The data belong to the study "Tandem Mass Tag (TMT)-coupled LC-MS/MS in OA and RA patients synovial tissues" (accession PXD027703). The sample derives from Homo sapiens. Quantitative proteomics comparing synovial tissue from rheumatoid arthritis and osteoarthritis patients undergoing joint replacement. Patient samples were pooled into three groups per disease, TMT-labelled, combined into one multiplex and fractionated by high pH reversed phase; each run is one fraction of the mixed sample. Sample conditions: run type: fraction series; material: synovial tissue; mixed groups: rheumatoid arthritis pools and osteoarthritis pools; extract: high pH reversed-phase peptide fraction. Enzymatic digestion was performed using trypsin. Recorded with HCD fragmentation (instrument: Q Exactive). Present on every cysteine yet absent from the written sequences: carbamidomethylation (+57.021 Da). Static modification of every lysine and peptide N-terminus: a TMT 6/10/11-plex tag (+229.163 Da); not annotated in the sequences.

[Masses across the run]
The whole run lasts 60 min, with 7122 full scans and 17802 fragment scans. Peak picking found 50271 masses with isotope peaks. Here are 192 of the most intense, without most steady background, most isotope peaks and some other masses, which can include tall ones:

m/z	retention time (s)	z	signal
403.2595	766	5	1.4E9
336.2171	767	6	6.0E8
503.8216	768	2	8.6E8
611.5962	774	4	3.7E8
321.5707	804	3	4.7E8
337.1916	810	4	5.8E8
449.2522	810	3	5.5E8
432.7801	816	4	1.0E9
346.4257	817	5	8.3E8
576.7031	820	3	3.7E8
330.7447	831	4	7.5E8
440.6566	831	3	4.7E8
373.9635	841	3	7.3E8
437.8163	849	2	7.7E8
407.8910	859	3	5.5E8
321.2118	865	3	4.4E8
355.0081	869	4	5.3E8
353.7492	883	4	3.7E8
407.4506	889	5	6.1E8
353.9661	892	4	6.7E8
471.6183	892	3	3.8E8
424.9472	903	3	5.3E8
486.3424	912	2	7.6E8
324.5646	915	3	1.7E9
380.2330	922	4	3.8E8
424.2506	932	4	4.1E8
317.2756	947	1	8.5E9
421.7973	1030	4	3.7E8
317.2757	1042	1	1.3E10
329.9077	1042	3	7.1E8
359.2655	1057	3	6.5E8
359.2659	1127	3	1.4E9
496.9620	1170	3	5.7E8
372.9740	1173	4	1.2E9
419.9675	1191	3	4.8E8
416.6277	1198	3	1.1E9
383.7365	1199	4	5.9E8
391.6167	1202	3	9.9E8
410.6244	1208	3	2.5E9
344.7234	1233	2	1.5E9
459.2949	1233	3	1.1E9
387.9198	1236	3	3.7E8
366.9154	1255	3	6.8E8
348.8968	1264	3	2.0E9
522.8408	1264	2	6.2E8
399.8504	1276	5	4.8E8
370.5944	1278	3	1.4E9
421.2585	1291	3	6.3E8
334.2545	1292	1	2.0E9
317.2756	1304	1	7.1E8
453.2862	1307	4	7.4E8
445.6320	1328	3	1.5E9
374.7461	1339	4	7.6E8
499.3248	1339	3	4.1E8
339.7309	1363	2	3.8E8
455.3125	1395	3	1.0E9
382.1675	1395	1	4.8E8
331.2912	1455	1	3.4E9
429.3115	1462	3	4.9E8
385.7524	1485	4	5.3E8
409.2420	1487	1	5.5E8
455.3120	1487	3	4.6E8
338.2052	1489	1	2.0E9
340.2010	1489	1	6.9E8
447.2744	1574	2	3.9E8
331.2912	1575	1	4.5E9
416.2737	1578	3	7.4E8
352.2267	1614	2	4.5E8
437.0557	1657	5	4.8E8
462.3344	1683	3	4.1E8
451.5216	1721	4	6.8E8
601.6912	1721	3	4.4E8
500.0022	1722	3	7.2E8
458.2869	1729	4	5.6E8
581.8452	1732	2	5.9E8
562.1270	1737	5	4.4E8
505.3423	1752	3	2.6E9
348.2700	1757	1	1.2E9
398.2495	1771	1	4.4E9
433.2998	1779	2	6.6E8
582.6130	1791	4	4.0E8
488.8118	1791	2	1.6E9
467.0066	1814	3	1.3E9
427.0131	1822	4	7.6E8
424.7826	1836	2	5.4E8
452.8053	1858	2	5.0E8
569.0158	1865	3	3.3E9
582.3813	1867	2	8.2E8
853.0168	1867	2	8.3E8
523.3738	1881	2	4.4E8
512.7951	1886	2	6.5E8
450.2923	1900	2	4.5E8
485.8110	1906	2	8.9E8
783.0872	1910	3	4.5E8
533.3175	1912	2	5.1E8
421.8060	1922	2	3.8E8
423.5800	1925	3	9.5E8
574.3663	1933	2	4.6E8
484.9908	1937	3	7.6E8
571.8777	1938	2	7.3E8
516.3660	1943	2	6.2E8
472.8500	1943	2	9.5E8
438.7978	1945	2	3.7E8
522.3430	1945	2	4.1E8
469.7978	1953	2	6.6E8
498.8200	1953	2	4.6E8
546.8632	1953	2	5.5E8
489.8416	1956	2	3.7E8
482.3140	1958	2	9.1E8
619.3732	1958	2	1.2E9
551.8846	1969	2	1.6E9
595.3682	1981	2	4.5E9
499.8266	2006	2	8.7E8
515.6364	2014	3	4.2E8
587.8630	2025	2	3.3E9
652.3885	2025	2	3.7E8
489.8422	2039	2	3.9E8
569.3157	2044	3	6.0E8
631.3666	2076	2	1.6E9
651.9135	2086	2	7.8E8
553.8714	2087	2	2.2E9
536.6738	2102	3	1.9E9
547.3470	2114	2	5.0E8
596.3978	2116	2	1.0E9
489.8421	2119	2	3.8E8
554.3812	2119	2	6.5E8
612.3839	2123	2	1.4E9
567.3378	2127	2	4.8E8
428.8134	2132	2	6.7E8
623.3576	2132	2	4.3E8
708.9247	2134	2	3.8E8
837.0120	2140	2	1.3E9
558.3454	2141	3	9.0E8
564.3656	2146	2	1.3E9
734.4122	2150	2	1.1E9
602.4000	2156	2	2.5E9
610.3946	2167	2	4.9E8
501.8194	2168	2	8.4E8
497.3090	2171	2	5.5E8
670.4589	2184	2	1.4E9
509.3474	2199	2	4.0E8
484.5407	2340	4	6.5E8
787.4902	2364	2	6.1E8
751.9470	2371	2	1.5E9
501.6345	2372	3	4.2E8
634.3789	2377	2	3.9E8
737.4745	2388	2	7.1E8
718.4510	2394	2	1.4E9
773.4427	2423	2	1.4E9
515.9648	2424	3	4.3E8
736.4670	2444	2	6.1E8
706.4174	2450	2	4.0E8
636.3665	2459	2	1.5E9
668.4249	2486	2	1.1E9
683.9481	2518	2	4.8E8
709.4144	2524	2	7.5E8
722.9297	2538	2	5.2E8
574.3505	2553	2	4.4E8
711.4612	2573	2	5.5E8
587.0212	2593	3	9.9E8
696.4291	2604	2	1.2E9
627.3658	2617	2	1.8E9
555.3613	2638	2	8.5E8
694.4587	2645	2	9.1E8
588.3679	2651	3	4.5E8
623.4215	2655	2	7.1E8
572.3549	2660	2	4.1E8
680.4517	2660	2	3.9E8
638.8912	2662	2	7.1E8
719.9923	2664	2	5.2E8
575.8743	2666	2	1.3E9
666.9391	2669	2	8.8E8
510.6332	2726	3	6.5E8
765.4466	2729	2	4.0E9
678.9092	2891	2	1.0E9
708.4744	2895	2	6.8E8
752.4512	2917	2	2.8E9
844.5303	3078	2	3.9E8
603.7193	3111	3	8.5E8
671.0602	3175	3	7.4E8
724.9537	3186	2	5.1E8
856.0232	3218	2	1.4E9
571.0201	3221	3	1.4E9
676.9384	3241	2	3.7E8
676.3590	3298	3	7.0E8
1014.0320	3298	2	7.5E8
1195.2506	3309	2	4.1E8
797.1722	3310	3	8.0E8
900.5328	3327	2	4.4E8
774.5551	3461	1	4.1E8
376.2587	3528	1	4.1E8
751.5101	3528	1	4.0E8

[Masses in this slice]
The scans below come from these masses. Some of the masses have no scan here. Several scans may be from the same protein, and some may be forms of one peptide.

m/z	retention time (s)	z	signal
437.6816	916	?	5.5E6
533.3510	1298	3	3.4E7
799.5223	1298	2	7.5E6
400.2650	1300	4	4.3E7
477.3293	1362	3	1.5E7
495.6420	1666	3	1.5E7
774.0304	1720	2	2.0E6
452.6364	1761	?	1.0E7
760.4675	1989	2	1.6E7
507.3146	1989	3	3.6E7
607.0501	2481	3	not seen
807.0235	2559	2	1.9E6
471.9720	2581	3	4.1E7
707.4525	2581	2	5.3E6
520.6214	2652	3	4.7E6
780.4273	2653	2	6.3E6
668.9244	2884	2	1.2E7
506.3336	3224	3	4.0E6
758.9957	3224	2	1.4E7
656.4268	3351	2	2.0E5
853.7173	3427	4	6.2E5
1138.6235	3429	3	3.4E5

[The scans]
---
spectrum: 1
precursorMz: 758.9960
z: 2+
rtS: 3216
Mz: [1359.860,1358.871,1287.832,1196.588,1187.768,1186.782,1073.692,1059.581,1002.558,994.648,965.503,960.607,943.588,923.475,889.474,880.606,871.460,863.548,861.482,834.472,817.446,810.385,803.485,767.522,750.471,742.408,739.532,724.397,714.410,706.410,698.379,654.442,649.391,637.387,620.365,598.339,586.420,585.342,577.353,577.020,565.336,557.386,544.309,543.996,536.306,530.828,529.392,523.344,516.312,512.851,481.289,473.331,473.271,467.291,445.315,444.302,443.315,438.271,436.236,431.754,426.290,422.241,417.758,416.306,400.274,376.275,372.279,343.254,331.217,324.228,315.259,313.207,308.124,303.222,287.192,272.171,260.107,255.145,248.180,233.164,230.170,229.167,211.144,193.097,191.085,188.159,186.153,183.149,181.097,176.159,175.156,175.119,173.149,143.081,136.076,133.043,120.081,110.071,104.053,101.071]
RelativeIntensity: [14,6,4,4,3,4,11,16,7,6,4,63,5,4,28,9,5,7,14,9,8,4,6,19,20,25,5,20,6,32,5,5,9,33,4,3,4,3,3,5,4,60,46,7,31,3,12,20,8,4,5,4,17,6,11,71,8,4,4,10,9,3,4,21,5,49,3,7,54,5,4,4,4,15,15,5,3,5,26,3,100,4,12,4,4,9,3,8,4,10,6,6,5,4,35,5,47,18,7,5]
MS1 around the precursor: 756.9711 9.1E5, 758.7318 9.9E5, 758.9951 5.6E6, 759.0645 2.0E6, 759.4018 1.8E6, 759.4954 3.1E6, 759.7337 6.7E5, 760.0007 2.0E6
Ion assignments: y1 +K at 376.275; y2 +F at 523.344; y3 +N at 637.387; y4 +I at 750.471; y5 +L at 863.548; y6 +P at 960.607; y7 +L at 1073.692; y8 +I at 1186.782; b1 +T at 331.217; b2 +I at 444.302; b3 +L at 557.386; b4 +P at 654.442; b5 +L at 767.522; b6 +I at 880.606; b7 +N at 994.648; y3-NH3 at 620.365; y6-NH3 at 943.588; b2-H2O at 426.290; a1 at 303.222; a2 at 416.306; a3 at 529.392; a5 at 739.532; internal-LP-CO at 183.149; internal-LP at 211.144; internal-ILP at 324.228; internal-PLIN at 438.271; internal-PLINF at 585.342; imm F at 120.081; intact tag at 230.170
Top candidate: TILPLINFK - 0.99
Protein: 1-phosphatidylinositol 4,5-bisphosphate phosphodiesterase gamma-2 (PLCG2, P16885)

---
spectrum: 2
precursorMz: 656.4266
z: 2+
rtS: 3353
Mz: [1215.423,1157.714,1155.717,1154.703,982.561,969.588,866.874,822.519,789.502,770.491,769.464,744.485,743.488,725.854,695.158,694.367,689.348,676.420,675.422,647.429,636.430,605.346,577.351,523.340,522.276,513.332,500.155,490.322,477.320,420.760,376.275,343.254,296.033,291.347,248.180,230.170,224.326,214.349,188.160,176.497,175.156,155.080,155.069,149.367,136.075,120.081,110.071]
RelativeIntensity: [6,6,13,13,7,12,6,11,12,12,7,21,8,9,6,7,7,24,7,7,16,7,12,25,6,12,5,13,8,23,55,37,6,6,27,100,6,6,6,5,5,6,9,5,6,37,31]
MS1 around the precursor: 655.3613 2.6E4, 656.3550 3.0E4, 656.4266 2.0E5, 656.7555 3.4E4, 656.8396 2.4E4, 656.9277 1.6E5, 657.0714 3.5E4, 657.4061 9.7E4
Ion assignments: y1 +K at 376.275; y2 +F at 523.340; y3 +I at 636.430; y5 +SV at 822.519; y6 +F at 969.588; b1 +L at 343.254; b2 +F at 490.322; b3 +S at 577.351; b4 +V at 676.420; b5 +I at 789.502; prec-H2O++ at 647.429; imm F at 120.081; intact tag at 230.170
Top candidate: LFSVIFK - 0.99
Protein: 4'-phosphopantetheine phosphatase (PANK4, Q9NVE7)

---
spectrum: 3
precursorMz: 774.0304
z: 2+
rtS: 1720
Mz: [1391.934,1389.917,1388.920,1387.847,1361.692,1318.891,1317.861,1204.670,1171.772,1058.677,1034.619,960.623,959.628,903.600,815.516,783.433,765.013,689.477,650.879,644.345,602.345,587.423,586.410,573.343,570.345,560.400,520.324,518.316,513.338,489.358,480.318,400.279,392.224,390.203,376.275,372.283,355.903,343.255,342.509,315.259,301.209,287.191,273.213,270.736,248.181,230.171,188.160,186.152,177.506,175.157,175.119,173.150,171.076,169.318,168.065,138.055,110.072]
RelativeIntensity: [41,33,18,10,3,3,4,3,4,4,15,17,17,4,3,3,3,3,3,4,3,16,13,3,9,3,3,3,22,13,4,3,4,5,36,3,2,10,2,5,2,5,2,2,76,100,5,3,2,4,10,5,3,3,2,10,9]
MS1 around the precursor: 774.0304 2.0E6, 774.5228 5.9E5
Ion assignments: y1 +K at 376.275; y2 +L at 489.358; y4 +TV at 689.477; y6 +TL at 903.600; y7 +G at 960.623; b1 +K at 587.423; b5 at 959.628; b5++ at 480.318; b6 +V at 1058.677; b7 +L at 1171.772; prec-H2O++ at 765.013; intact tag at 230.171
Top candidate: KGTLTVLK - 0.98
Protein: LIM domain and actin-binding protein 1 (LIMA1, Q9UHB6)

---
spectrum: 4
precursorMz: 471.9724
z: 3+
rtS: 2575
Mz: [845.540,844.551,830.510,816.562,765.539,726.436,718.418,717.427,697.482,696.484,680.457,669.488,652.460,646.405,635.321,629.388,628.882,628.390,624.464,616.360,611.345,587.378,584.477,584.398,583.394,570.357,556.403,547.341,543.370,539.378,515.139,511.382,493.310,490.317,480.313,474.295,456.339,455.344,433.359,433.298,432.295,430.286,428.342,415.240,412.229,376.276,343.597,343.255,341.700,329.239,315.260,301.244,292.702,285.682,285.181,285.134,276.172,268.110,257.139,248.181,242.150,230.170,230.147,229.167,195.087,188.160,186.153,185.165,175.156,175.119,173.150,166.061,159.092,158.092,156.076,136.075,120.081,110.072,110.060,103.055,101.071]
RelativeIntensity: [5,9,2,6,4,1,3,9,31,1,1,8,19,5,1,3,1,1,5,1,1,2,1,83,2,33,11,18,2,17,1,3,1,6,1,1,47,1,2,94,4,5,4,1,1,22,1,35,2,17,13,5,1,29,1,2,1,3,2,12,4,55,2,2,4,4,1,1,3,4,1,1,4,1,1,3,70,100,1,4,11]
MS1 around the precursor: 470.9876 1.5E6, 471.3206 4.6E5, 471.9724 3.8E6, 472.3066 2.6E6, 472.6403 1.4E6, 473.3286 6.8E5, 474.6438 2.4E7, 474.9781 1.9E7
Ion assignments: y1 +K at 376.276; y2 +G at 433.298; y3 +H at 570.357; y3++ at 285.682; y4 +F at 717.427; y5 +L at 830.510; b1 +I at 343.255; b2 +L at 456.339; b3 +Q at 584.398; b4 +L at 697.482; b5 +F at 844.551; b4-NH3 at 680.457; a1 at 315.260; a2 at 428.342; a3 at 556.403; a4 at 669.488; internal-HG at 195.087; internal-LQ at 242.150; internal-FH-CO at 257.139; internal-FH at 285.134; imm Q at 101.071; imm H at 110.072; imm F at 120.081; intact tag at 230.170
Top candidate: ILQLFHGK - 0.99
Protein: Heparin cofactor 2 (SERPIND1, P05546)

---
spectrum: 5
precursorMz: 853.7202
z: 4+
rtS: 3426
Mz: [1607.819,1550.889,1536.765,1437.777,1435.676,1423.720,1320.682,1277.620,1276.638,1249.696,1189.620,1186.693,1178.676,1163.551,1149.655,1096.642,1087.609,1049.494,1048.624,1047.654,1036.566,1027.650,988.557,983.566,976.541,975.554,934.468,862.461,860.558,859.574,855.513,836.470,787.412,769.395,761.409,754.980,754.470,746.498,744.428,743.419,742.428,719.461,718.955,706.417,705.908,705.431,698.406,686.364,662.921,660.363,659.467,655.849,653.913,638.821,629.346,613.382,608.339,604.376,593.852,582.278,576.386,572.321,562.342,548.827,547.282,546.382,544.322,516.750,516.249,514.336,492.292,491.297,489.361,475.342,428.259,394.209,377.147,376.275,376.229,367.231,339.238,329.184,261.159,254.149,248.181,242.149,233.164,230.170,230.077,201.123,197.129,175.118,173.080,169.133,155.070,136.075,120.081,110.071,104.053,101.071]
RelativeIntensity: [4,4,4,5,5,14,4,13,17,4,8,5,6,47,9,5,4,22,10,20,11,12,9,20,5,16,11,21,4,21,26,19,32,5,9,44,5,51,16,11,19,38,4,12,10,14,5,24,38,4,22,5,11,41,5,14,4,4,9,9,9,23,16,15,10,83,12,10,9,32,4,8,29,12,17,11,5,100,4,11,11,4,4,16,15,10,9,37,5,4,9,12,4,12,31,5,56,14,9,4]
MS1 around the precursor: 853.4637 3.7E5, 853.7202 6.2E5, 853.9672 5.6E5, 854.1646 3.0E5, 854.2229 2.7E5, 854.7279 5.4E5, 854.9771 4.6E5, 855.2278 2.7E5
Ion assignments: y1 +K at 376.275; y2 +L at 489.361; y3 +G at 546.382; y4 +L at 659.467; y5 +S at 746.498; y6 +I at 859.574; y8 +GM at 1047.654; y9 +M at 1178.676; y12 +STA at 1437.777; y13 +I at 1550.889; b3 +DQV at 572.321; b4 +N at 686.364; b5 +T at 787.412; b6 +F at 934.468; b7 +D at 1049.494; b8 +N at 1163.551; b9 +I at 1276.638; b10 +F at 1423.720; b11 +I at 1536.765; b12 +A at 1607.819; b5-H2O at 769.395; a3 at 544.322; internal-PV-CO at 169.133; internal-PV at 197.129; internal-IS at 201.123; internal-DN at 230.077; internal-IF-CO at 233.164; internal-PVG at 254.149; internal-IF at 261.159; internal-PVGI at 367.231; internal-FDN at 377.147; imm Q at 101.071; imm M at 104.053; imm F at 120.081; intact tag at 230.170
Top candidate: DQVNTFDNIFIAPVGISTAMGMISLGLK as its M+1 isotope - 0.99
Protein: Heparin cofactor 2 (SERPIND1, P05546)

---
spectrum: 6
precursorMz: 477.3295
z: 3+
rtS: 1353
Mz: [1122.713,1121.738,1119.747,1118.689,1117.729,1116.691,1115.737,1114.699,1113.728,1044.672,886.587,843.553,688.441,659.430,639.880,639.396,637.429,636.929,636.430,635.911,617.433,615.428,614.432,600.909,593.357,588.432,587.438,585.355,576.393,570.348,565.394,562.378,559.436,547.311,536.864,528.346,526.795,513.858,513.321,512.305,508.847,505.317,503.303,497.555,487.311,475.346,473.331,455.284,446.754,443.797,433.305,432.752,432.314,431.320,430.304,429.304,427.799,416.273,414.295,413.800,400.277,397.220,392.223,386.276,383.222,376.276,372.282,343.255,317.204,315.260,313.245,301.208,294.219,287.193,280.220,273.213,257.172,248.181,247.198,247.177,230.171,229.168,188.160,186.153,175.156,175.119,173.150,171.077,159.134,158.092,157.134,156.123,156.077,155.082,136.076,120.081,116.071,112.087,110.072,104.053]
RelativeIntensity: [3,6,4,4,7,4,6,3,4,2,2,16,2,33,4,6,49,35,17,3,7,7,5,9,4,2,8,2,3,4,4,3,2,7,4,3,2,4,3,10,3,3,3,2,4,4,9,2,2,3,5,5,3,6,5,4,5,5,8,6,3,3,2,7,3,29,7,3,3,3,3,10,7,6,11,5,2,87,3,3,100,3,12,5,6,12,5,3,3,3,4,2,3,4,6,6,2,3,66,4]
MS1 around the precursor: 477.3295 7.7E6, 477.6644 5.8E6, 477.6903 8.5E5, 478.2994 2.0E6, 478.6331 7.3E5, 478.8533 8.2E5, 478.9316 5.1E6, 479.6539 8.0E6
Ion assignments: y1 +K at 376.276; y2 +V at 475.346; y3 +S at 562.378; y4 +P at 659.430; y5++ +K at 508.847; y6++ +L at 565.394; b1 +A at 301.208; b2 +L at 414.295; b3++ +K at 386.276; a1 at 273.213; intact tag at 230.171
Top candidate: ALKPSVK - 0.90
Protein: Serine racemase (SRR, Q9GZT4)

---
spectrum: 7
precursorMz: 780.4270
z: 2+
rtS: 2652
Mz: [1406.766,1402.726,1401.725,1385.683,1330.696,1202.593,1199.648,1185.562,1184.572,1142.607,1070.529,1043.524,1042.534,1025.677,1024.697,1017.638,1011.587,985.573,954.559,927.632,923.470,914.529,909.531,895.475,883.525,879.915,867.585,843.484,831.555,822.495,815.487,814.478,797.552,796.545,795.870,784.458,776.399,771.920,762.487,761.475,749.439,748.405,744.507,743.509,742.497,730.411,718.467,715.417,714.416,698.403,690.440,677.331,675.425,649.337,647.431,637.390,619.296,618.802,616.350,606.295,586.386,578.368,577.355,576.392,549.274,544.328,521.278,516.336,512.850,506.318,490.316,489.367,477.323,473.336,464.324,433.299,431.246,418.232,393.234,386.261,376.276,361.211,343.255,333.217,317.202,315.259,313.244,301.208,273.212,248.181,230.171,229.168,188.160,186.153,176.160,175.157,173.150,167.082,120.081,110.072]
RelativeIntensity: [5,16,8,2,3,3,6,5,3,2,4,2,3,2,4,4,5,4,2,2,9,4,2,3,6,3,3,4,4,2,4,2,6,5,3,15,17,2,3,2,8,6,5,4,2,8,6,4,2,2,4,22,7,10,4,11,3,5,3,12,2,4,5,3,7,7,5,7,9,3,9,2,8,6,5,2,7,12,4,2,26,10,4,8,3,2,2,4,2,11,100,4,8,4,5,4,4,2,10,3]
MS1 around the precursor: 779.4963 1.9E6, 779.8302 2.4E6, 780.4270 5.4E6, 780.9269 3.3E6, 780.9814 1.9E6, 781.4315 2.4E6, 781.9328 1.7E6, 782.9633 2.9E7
Ion assignments: y1 +K at 376.276; y2 +N at 490.316; y3 +F at 637.390; y4 +F at 784.458; y5 +V at 883.525; y6 +A at 954.559; y7 +G at 1011.587; y9 +GM at 1199.648; b1 +M at 361.211; b2 +G at 418.232; b3 +M at 549.274; b4 +G at 606.295; b5 +A at 677.331; b6 +V at 776.399; b7 +F at 923.470; b8 +F at 1070.529; b9 +N at 1184.572; a1 at 333.217; a3 at 521.278; a5 at 649.337; a6 at 748.405; a7 at 895.475; prec-NH3++ at 771.920; imm F at 120.081; intact tag at 230.171
Top candidate: MGMGAVFFNK - 0.99
Protein: Mitochondrial 10-formyltetrahydrofolate dehydrogenase (ALDH1L2, Q3SY69)
Looks chimeric with: SNIWLAAVTK (2+, m/z 780.98): b2 at 431.246; y2 at 477.323; b3 at 544.328; y3 at 576.392; y4 at 647.431; y5 at 718.467; b4 at 730.411; y6 at 831.555; b6 at 914.529; b7 at 985.573

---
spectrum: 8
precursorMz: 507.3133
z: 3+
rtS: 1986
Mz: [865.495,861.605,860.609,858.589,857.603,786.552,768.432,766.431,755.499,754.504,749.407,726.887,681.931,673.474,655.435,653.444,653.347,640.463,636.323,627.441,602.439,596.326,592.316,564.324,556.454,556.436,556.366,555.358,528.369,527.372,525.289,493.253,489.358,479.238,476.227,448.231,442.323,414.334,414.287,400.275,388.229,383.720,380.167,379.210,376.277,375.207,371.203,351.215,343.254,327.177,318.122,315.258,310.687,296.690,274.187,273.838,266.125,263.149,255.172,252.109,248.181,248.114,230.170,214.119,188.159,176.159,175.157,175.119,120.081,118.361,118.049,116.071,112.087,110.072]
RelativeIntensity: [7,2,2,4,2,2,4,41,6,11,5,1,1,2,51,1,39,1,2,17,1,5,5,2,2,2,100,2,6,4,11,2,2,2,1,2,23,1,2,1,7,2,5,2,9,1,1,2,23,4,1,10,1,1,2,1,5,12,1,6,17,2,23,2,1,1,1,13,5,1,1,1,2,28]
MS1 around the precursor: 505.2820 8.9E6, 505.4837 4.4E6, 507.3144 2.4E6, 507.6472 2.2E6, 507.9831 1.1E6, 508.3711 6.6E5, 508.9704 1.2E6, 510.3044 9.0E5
Ion assignments: y1 +R at 175.119; y2 +V at 274.187; y3 +N at 388.229; y4 +H at 525.289; y4++ at 263.149; y5 +A at 596.326; y6 +G at 653.347; y6++ at 327.177; y7 +L at 766.431; y7++ at 383.720; y8 +V at 865.495; b1 +L at 343.254; b2 +V at 442.323; b3 +N at 556.366; b4 +V at 655.435; b5 +V at 754.504; y3-NH3 at 371.203; y6-NH3 at 636.323; y7-NH3 at 749.407; y7-NH3++ at 375.207; a1 at 315.258; a3 at 528.369; a4 at 627.441; internal-VN at 214.119; internal-HN at 252.109; internal-GAH at 266.125; internal-LGAH at 379.210; internal-GAHN at 380.167; imm H at 110.072; imm R-NH3 at 112.087; intact tag at 230.170
Top candidate: LVNVVLGAHNVR - 0.99
Protein: Myeloblastin (PRTN3, P24158)

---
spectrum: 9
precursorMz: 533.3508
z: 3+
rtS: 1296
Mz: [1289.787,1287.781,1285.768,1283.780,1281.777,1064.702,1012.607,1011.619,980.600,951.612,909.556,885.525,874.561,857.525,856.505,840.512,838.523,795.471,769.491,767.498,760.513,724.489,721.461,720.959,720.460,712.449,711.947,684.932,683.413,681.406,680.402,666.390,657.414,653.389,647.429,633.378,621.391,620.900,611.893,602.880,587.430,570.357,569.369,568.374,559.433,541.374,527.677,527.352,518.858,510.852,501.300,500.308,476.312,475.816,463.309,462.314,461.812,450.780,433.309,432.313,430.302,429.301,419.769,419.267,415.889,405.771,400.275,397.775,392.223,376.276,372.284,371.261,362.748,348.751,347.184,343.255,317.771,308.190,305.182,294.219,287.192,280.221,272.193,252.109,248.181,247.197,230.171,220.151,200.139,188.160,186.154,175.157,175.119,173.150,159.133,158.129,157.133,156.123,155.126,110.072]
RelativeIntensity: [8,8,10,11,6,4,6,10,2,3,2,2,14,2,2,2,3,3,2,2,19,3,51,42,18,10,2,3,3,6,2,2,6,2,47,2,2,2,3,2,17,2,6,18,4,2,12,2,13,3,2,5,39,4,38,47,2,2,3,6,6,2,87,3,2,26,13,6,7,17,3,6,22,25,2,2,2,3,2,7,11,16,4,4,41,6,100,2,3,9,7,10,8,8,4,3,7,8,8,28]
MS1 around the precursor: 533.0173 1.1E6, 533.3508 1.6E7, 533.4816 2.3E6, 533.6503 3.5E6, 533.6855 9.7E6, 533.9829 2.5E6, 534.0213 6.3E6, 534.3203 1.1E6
Ion assignments: y1 +K at 376.276; y2 +S at 463.309; y4 +LA at 647.429; y5 +L at 760.513; y6 +N at 874.561; y7 +H at 1011.619; b1 +K at 587.430; b1++ at 294.219; b2 +H at 724.489; b2++ at 362.748; b3++ +N at 419.769; b4 +L at 951.612; b4++ at 476.312; b5 +L at 1064.702; b6++ +A at 568.374; b7++ +S at 611.893; y6-NH3 at 857.525; b7-H2O++ at 602.880; a1 at 559.433; prec-H2O+++ at 527.352; prec-NH3+++ at 527.677; imm H at 110.072; intact tag at 230.171
Top candidate: KHNLLASK - 0.99
Protein: Spectrin beta chain, non-erythrocytic 1 (SPTBN1, Q01082)

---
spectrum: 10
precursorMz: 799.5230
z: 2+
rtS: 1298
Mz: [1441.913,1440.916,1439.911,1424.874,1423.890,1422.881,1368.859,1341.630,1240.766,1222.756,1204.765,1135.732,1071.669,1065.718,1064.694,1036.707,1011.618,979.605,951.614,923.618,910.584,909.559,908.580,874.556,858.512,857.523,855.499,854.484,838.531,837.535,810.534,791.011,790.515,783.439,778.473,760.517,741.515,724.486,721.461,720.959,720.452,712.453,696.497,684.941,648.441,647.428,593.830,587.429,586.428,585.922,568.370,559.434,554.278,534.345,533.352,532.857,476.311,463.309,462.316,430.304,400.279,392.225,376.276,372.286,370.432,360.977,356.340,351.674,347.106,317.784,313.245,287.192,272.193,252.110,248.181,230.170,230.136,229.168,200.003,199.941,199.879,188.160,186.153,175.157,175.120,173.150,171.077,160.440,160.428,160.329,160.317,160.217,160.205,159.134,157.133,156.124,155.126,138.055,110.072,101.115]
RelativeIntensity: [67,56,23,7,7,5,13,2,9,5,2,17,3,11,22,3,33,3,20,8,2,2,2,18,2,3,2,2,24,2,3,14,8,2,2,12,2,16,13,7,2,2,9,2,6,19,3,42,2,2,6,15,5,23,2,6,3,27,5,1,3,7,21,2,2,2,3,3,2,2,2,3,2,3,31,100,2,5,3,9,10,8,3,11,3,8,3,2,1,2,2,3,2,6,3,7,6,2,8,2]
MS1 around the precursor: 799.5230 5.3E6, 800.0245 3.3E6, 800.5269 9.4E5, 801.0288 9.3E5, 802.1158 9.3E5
The same neutral mass as scan 9, at another charge and at about the same time. The peaks in common include that scan's b5, b6++, y1, y2, y4, y5, y6 and y7.
Ion assignments: y1 +K at 376.276; y2 +S at 463.309; y3 +A at 534.345; y4 +L at 647.428; y5 +L at 760.517; y6 +N at 874.556; y7 +H at 1011.618; b1 +K at 587.429; b2 +H at 724.486; b3 +N at 838.531; b4 +L at 951.614; b4++ at 476.311; b5 +L at 1064.694; b5++ at 532.857; b6 +A at 1135.732; b6++ at 568.370; b7 +S at 1222.756; y6-NH3 at 857.523; b7-H2O at 1204.765; a1 at 559.434; a2 at 696.497; a3 at 810.534; a4 at 923.618; a5 at 1036.707; prec-H2O++ at 790.515; prec-NH3++ at 791.011; internal-HN at 252.110; imm H at 110.072; intact tag at 230.170
Top candidate: KHNLLASK - 0.99
Protein: Spectrin beta chain, non-erythrocytic 1 (SPTBN1, Q01082)

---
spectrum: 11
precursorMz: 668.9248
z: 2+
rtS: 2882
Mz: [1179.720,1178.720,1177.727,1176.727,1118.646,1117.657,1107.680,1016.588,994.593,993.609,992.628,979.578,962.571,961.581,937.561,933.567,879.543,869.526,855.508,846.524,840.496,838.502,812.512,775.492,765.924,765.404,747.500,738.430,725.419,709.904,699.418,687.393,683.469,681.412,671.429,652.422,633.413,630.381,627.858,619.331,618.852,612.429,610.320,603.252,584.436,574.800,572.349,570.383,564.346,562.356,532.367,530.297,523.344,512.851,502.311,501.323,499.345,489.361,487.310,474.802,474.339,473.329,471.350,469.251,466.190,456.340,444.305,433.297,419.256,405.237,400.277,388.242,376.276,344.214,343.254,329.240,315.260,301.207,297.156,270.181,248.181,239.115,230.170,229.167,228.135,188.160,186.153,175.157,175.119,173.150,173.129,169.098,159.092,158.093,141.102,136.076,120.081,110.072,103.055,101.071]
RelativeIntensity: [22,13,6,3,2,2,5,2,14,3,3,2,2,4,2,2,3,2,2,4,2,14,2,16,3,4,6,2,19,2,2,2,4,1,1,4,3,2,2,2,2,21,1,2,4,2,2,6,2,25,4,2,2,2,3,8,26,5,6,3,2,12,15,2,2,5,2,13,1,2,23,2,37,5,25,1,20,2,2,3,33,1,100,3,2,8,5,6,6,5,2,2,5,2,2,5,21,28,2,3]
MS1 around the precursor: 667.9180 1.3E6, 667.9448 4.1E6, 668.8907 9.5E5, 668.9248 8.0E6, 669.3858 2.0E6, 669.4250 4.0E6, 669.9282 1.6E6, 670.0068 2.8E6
Ion assignments: y1 +K at 376.276; y2 +W at 562.356; y3 +Y at 725.419; y4 +L at 838.502; y6 +GV at 994.593; b1 +L at 343.254; b2 +G at 400.277; b3 +V at 499.345; b4 +L at 612.429; b5 +Y at 775.492; b6 +W at 961.581; a1 at 315.260; a3 at 471.350; a4 at 584.436; a5 at 747.500; internal-GVL at 270.181; imm Y at 136.076; imm W at 159.092; intact tag at 230.170
Top candidate: LGVLYWK - 0.99
Protein: Acireductone dioxygenase (ADI1, Q9BV57)
Looks chimeric with: LLNLYIK (2+, m/z 667.95): b2 at 456.340; y2 at 489.361; b3 at 570.383; y3 at 652.422; b4 at 683.469; b5 at 846.524

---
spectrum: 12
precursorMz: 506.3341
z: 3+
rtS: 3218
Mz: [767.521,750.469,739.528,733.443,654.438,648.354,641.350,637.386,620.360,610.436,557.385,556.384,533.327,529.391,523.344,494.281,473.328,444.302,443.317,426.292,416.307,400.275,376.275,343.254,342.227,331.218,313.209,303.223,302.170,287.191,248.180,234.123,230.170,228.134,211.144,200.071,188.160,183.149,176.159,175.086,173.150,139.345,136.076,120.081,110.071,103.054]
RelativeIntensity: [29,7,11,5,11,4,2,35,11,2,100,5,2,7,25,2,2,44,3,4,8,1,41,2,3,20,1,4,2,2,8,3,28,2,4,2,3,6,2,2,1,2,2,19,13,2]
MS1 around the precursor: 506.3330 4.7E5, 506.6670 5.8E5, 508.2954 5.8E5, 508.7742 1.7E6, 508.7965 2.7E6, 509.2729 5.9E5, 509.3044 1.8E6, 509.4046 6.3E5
Same neutral mass as scan 1, in a different charge state and at about the same time. Shared peaks include scan 1's b2, b3, b4, b5, y1, y2, y3 and y4.
Ion assignments: y1 +K at 376.275; y2 +F at 523.344; y3 +N at 637.386; y4 +I at 750.469; b1 +T at 331.218; b2 +I at 444.302; b3 +L at 557.385; b4 +P at 654.438; b5 +L at 767.521; y3-NH3 at 620.360; y4-NH3 at 733.443; b2-H2O at 426.292; a1 at 303.223; a2 at 416.307; a3 at 529.391; a5 at 739.528; internal-LP-CO at 183.149; internal-LP at 211.144; internal-IN at 228.134; imm F at 120.081; intact tag at 230.170
Top candidate: TILPLINFK - 0.99
Protein: 1-phosphatidylinositol 4,5-bisphosphate phosphodiesterase gamma-2 (PLCG2, P16885)

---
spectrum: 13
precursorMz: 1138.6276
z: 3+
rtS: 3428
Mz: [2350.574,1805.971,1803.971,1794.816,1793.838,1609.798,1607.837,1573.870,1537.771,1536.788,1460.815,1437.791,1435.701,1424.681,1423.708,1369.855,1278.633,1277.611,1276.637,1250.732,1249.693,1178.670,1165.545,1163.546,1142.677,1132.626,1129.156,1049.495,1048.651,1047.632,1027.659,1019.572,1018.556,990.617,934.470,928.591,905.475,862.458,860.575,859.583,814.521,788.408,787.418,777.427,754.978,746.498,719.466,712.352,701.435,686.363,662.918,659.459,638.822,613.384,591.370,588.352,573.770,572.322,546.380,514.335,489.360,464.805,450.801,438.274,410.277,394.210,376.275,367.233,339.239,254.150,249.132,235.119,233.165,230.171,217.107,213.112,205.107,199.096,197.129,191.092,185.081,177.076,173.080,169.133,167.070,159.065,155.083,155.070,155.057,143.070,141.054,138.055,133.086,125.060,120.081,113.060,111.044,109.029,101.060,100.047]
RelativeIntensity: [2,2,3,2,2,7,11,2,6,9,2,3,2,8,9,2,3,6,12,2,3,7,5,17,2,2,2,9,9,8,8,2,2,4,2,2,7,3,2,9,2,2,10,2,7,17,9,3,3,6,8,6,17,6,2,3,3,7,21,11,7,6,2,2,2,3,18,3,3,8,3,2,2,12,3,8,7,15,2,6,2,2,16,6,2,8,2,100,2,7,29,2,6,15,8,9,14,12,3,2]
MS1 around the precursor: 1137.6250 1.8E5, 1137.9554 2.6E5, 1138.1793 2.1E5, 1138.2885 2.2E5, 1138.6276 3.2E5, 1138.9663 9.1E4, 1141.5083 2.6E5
Ion assignments: y1 +K at 376.275; y2 +L at 489.360; y3 +G at 546.380; y4 +L at 659.459; y5 +S at 746.498; y6 +I at 859.583; y7 +M at 990.617; y8 +G at 1047.632; y9 +M at 1178.670; y12 +STA at 1437.791; b3 +DQV at 572.322; b4 +N at 686.363; b5 +T at 787.418; b6 +F at 934.470; b7 +D at 1049.495; b8 +N at 1163.546; b9 +I at 1276.637; b10 +F at 1423.708; b11 +I at 1536.788; b12 +A at 1607.837; b14 +PV at 1803.971; y26-H2O++ at 1460.815; internal-PVG at 254.150; internal-PVGI at 367.233; imm F at 120.081; intact tag at 230.171
Top candidate: DQVNTFDNIFIAPVGISTAMGMISLGLK as its M+3 isotope - 0.99
Protein: Heparin cofactor 2 (SERPIND1, P05546)

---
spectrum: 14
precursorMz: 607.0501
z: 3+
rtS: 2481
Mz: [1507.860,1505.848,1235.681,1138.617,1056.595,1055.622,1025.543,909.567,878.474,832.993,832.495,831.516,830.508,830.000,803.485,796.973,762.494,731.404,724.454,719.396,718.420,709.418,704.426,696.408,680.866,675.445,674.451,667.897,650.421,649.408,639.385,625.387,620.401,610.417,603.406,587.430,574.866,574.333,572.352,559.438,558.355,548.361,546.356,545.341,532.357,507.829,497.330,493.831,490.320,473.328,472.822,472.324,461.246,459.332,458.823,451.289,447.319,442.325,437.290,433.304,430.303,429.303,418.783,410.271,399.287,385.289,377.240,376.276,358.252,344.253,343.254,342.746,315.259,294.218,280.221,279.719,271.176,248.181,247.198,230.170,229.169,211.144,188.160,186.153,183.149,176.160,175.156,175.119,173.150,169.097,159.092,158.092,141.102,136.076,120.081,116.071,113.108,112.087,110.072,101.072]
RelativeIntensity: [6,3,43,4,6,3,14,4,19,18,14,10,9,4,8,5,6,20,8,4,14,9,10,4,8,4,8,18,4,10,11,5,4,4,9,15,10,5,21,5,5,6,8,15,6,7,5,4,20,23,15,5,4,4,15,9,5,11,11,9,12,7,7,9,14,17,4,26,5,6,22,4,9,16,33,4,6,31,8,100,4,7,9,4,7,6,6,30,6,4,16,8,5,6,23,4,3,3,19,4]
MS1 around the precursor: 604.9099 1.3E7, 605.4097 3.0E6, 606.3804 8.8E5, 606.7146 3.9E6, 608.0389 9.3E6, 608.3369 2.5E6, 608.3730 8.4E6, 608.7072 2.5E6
Ion assignments: y1 +K at 376.276; y2 +G at 433.304; y3 +G at 490.320; y4 +L at 603.406; y5 +A at 674.451; y6 +E at 803.485; b1 +K at 587.430; b1++ at 294.218; b2++ +Q at 358.252; b3++ +W at 451.289; b4++ +L at 507.829; b5++ +E at 572.352; a1 at 559.438; imm Q at 101.072; imm W at 159.092; intact tag at 230.170
Top candidate: KQWLEALGGK as its M+2 isotope - 0.99
Protein: Rho GTPase-activating protein 10 (ARHGAP10, A1A4S6)

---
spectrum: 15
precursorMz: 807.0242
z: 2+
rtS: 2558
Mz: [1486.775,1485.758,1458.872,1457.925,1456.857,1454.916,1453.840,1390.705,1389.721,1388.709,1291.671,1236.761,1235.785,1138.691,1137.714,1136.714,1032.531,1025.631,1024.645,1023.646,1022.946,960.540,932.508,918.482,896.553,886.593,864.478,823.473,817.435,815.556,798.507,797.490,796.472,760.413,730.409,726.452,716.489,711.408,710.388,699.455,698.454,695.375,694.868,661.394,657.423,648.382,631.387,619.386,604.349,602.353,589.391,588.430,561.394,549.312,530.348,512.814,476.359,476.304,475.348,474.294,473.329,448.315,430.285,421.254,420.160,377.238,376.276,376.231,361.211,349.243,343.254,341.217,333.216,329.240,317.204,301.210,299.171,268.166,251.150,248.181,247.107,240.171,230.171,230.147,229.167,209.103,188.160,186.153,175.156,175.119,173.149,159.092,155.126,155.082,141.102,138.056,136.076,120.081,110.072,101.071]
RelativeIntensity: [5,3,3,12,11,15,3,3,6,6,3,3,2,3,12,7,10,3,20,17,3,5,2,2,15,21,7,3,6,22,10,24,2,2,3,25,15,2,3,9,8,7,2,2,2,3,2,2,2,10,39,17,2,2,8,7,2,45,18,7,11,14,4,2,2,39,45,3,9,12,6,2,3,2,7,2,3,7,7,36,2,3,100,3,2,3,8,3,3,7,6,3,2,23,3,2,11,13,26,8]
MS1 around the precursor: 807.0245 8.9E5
Ion assignments: y1 +K at 376.276; y2 +V at 475.348; y3 +L at 588.430; y4 +Q at 716.489; y5 +V at 815.556; y6 +A at 886.593; y7 +H at 1023.646; y9 +VL at 1235.785; b1 +F at 377.238; b2 +V at 476.304; b3 +L at 589.391; b4 +H at 726.452; b5 +A at 797.490; b6 +V at 896.553; b7++ +Q at 512.814; b8 +L at 1137.714; b9 +V at 1236.761; y4-NH3 at 699.455; a1 at 349.243; a2 at 448.315; a3 at 561.394; a4 at 698.454; internal-HA at 209.103; internal-LH at 251.150; internal-AVQ at 299.171; internal-VQL at 341.217; internal-VLHA at 421.254; imm Q at 101.071; imm H at 110.072; imm F at 120.081; intact tag at 230.171; y7 M+1 at 1024.645
Top candidate: FVLHAVQLVK as its M+1 isotope - 0.99
Protein: Tripeptidyl-peptidase 2 (TPP2, P29144)

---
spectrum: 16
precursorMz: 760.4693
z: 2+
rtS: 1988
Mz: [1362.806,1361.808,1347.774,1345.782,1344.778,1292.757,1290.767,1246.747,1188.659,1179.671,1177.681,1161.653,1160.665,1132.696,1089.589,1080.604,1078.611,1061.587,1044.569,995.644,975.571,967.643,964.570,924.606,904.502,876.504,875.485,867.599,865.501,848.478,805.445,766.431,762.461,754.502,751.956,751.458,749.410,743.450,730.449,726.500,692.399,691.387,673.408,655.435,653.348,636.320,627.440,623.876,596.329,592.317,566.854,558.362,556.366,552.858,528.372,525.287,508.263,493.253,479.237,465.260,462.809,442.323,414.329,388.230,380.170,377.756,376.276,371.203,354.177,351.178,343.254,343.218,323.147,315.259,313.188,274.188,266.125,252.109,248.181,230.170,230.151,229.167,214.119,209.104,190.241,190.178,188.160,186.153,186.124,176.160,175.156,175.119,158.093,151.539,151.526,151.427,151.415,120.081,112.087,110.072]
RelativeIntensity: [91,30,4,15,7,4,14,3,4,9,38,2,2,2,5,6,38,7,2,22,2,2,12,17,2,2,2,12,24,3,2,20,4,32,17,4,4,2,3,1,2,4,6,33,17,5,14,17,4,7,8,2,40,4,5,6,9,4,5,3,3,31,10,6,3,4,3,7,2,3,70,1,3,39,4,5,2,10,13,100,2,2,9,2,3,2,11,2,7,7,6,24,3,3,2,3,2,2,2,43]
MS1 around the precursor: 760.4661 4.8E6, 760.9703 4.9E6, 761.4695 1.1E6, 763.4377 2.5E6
Same neutral mass as scan 8, at another charge and at about the same time. Recurring here: that scan's y1, y2, y3, y4, y5, y6, y7 and y8.
Ion assignments: y1 +R at 175.119; y2 +V at 274.188; y3 +N at 388.230; y4 +H at 525.287; y5 +A at 596.329; y6 +G at 653.348; y7 +L at 766.431; y8 +V at 865.501; y9 +V at 964.570; y10 +N at 1078.611; y11 +V at 1177.681; b1 +L at 343.254; b2 +V at 442.323; b3 +N at 556.366; b4 +V at 655.435; b5 +V at 754.502; b7 +LG at 924.606; b8 +A at 995.644; b9 +H at 1132.696; b9++ at 566.854; b10 +N at 1246.747; b10++ at 623.876; b11++ +V at 673.408; y1-NH3 at 158.093; y3-NH3 at 371.203; y4-NH3 at 508.263; y6-NH3 at 636.320; y7-NH3 at 749.410; y8-NH3 at 848.478; y10-NH3 at 1061.587; a1 at 315.259; a2 at 414.329; a3 at 528.372; a4 at 627.440; prec-H2O++ at 751.458; prec-NH3++ at 751.956; internal-VN-CO at 186.124; internal-AH at 209.104; internal-VN at 214.119; internal-HN at 252.109; internal-GAH at 266.125; internal-VNV at 313.188; internal-AHN at 323.147; internal-HNV at 351.178; internal-GAHN at 380.170; imm H at 110.072; imm R-NH3 at 112.087; intact tag at 230.170
Top candidate: LVNVVLGAHNVR - 0.99
Protein: Myeloblastin (PRTN3, P24158)

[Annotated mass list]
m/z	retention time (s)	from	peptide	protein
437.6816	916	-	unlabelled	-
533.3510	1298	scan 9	KHNLLASK	SPTBN1
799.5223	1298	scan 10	KHNLLASK	SPTBN1
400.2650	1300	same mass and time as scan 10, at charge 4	KHNLLASK	SPTBN1
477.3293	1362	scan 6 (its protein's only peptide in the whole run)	ALKPSVK	SRR (rests on one peptide)
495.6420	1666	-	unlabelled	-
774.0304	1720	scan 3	KGTLTVLK	LIMA1
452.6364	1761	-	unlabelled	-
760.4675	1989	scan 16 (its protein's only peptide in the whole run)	LVNVVLGAHNVR	PRTN3 (rests on one peptide)
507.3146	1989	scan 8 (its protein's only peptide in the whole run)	LVNVVLGAHNVR	PRTN3 (rests on one peptide)
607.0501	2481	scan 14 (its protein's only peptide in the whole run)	KQWLEALGGK as its M+2 isotope	ARHGAP10 (rests on one peptide)
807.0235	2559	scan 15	FVLHAVQLVK as its M+1 isotope	TPP2
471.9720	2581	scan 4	ILQLFHGK	SERPIND1
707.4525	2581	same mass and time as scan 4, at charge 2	ILQLFHGK	SERPIND1
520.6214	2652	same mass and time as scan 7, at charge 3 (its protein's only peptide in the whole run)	MGMGAVFFNK	ALDH1L2 (rests on one peptide)
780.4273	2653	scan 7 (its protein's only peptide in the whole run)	MGMGAVFFNK	ALDH1L2 (rests on one peptide)
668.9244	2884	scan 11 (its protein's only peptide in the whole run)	LGVLYWK	ADI1 (rests on one peptide)
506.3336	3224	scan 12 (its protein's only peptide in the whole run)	TILPLINFK	PLCG2 (rests on one peptide)
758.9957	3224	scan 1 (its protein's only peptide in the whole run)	TILPLINFK	PLCG2 (rests on one peptide)
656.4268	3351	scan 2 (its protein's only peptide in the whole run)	LFSVIFK	PANK4 (rests on one peptide)
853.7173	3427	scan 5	DQVNTFDNIFIAPVGISTAMGMISLGLK as its M+1 isotope	SERPIND1
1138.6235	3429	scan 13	DQVNTFDNIFIAPVGISTAMGMISLGLK as its M+3 isotope	SERPIND1

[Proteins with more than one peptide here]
- Scans 4, 5 and 13: 2 peptides of Heparin cofactor 2 (SERPIND1, P05546). These scans cover residues 113-120 and 143-170 of its 499 residues.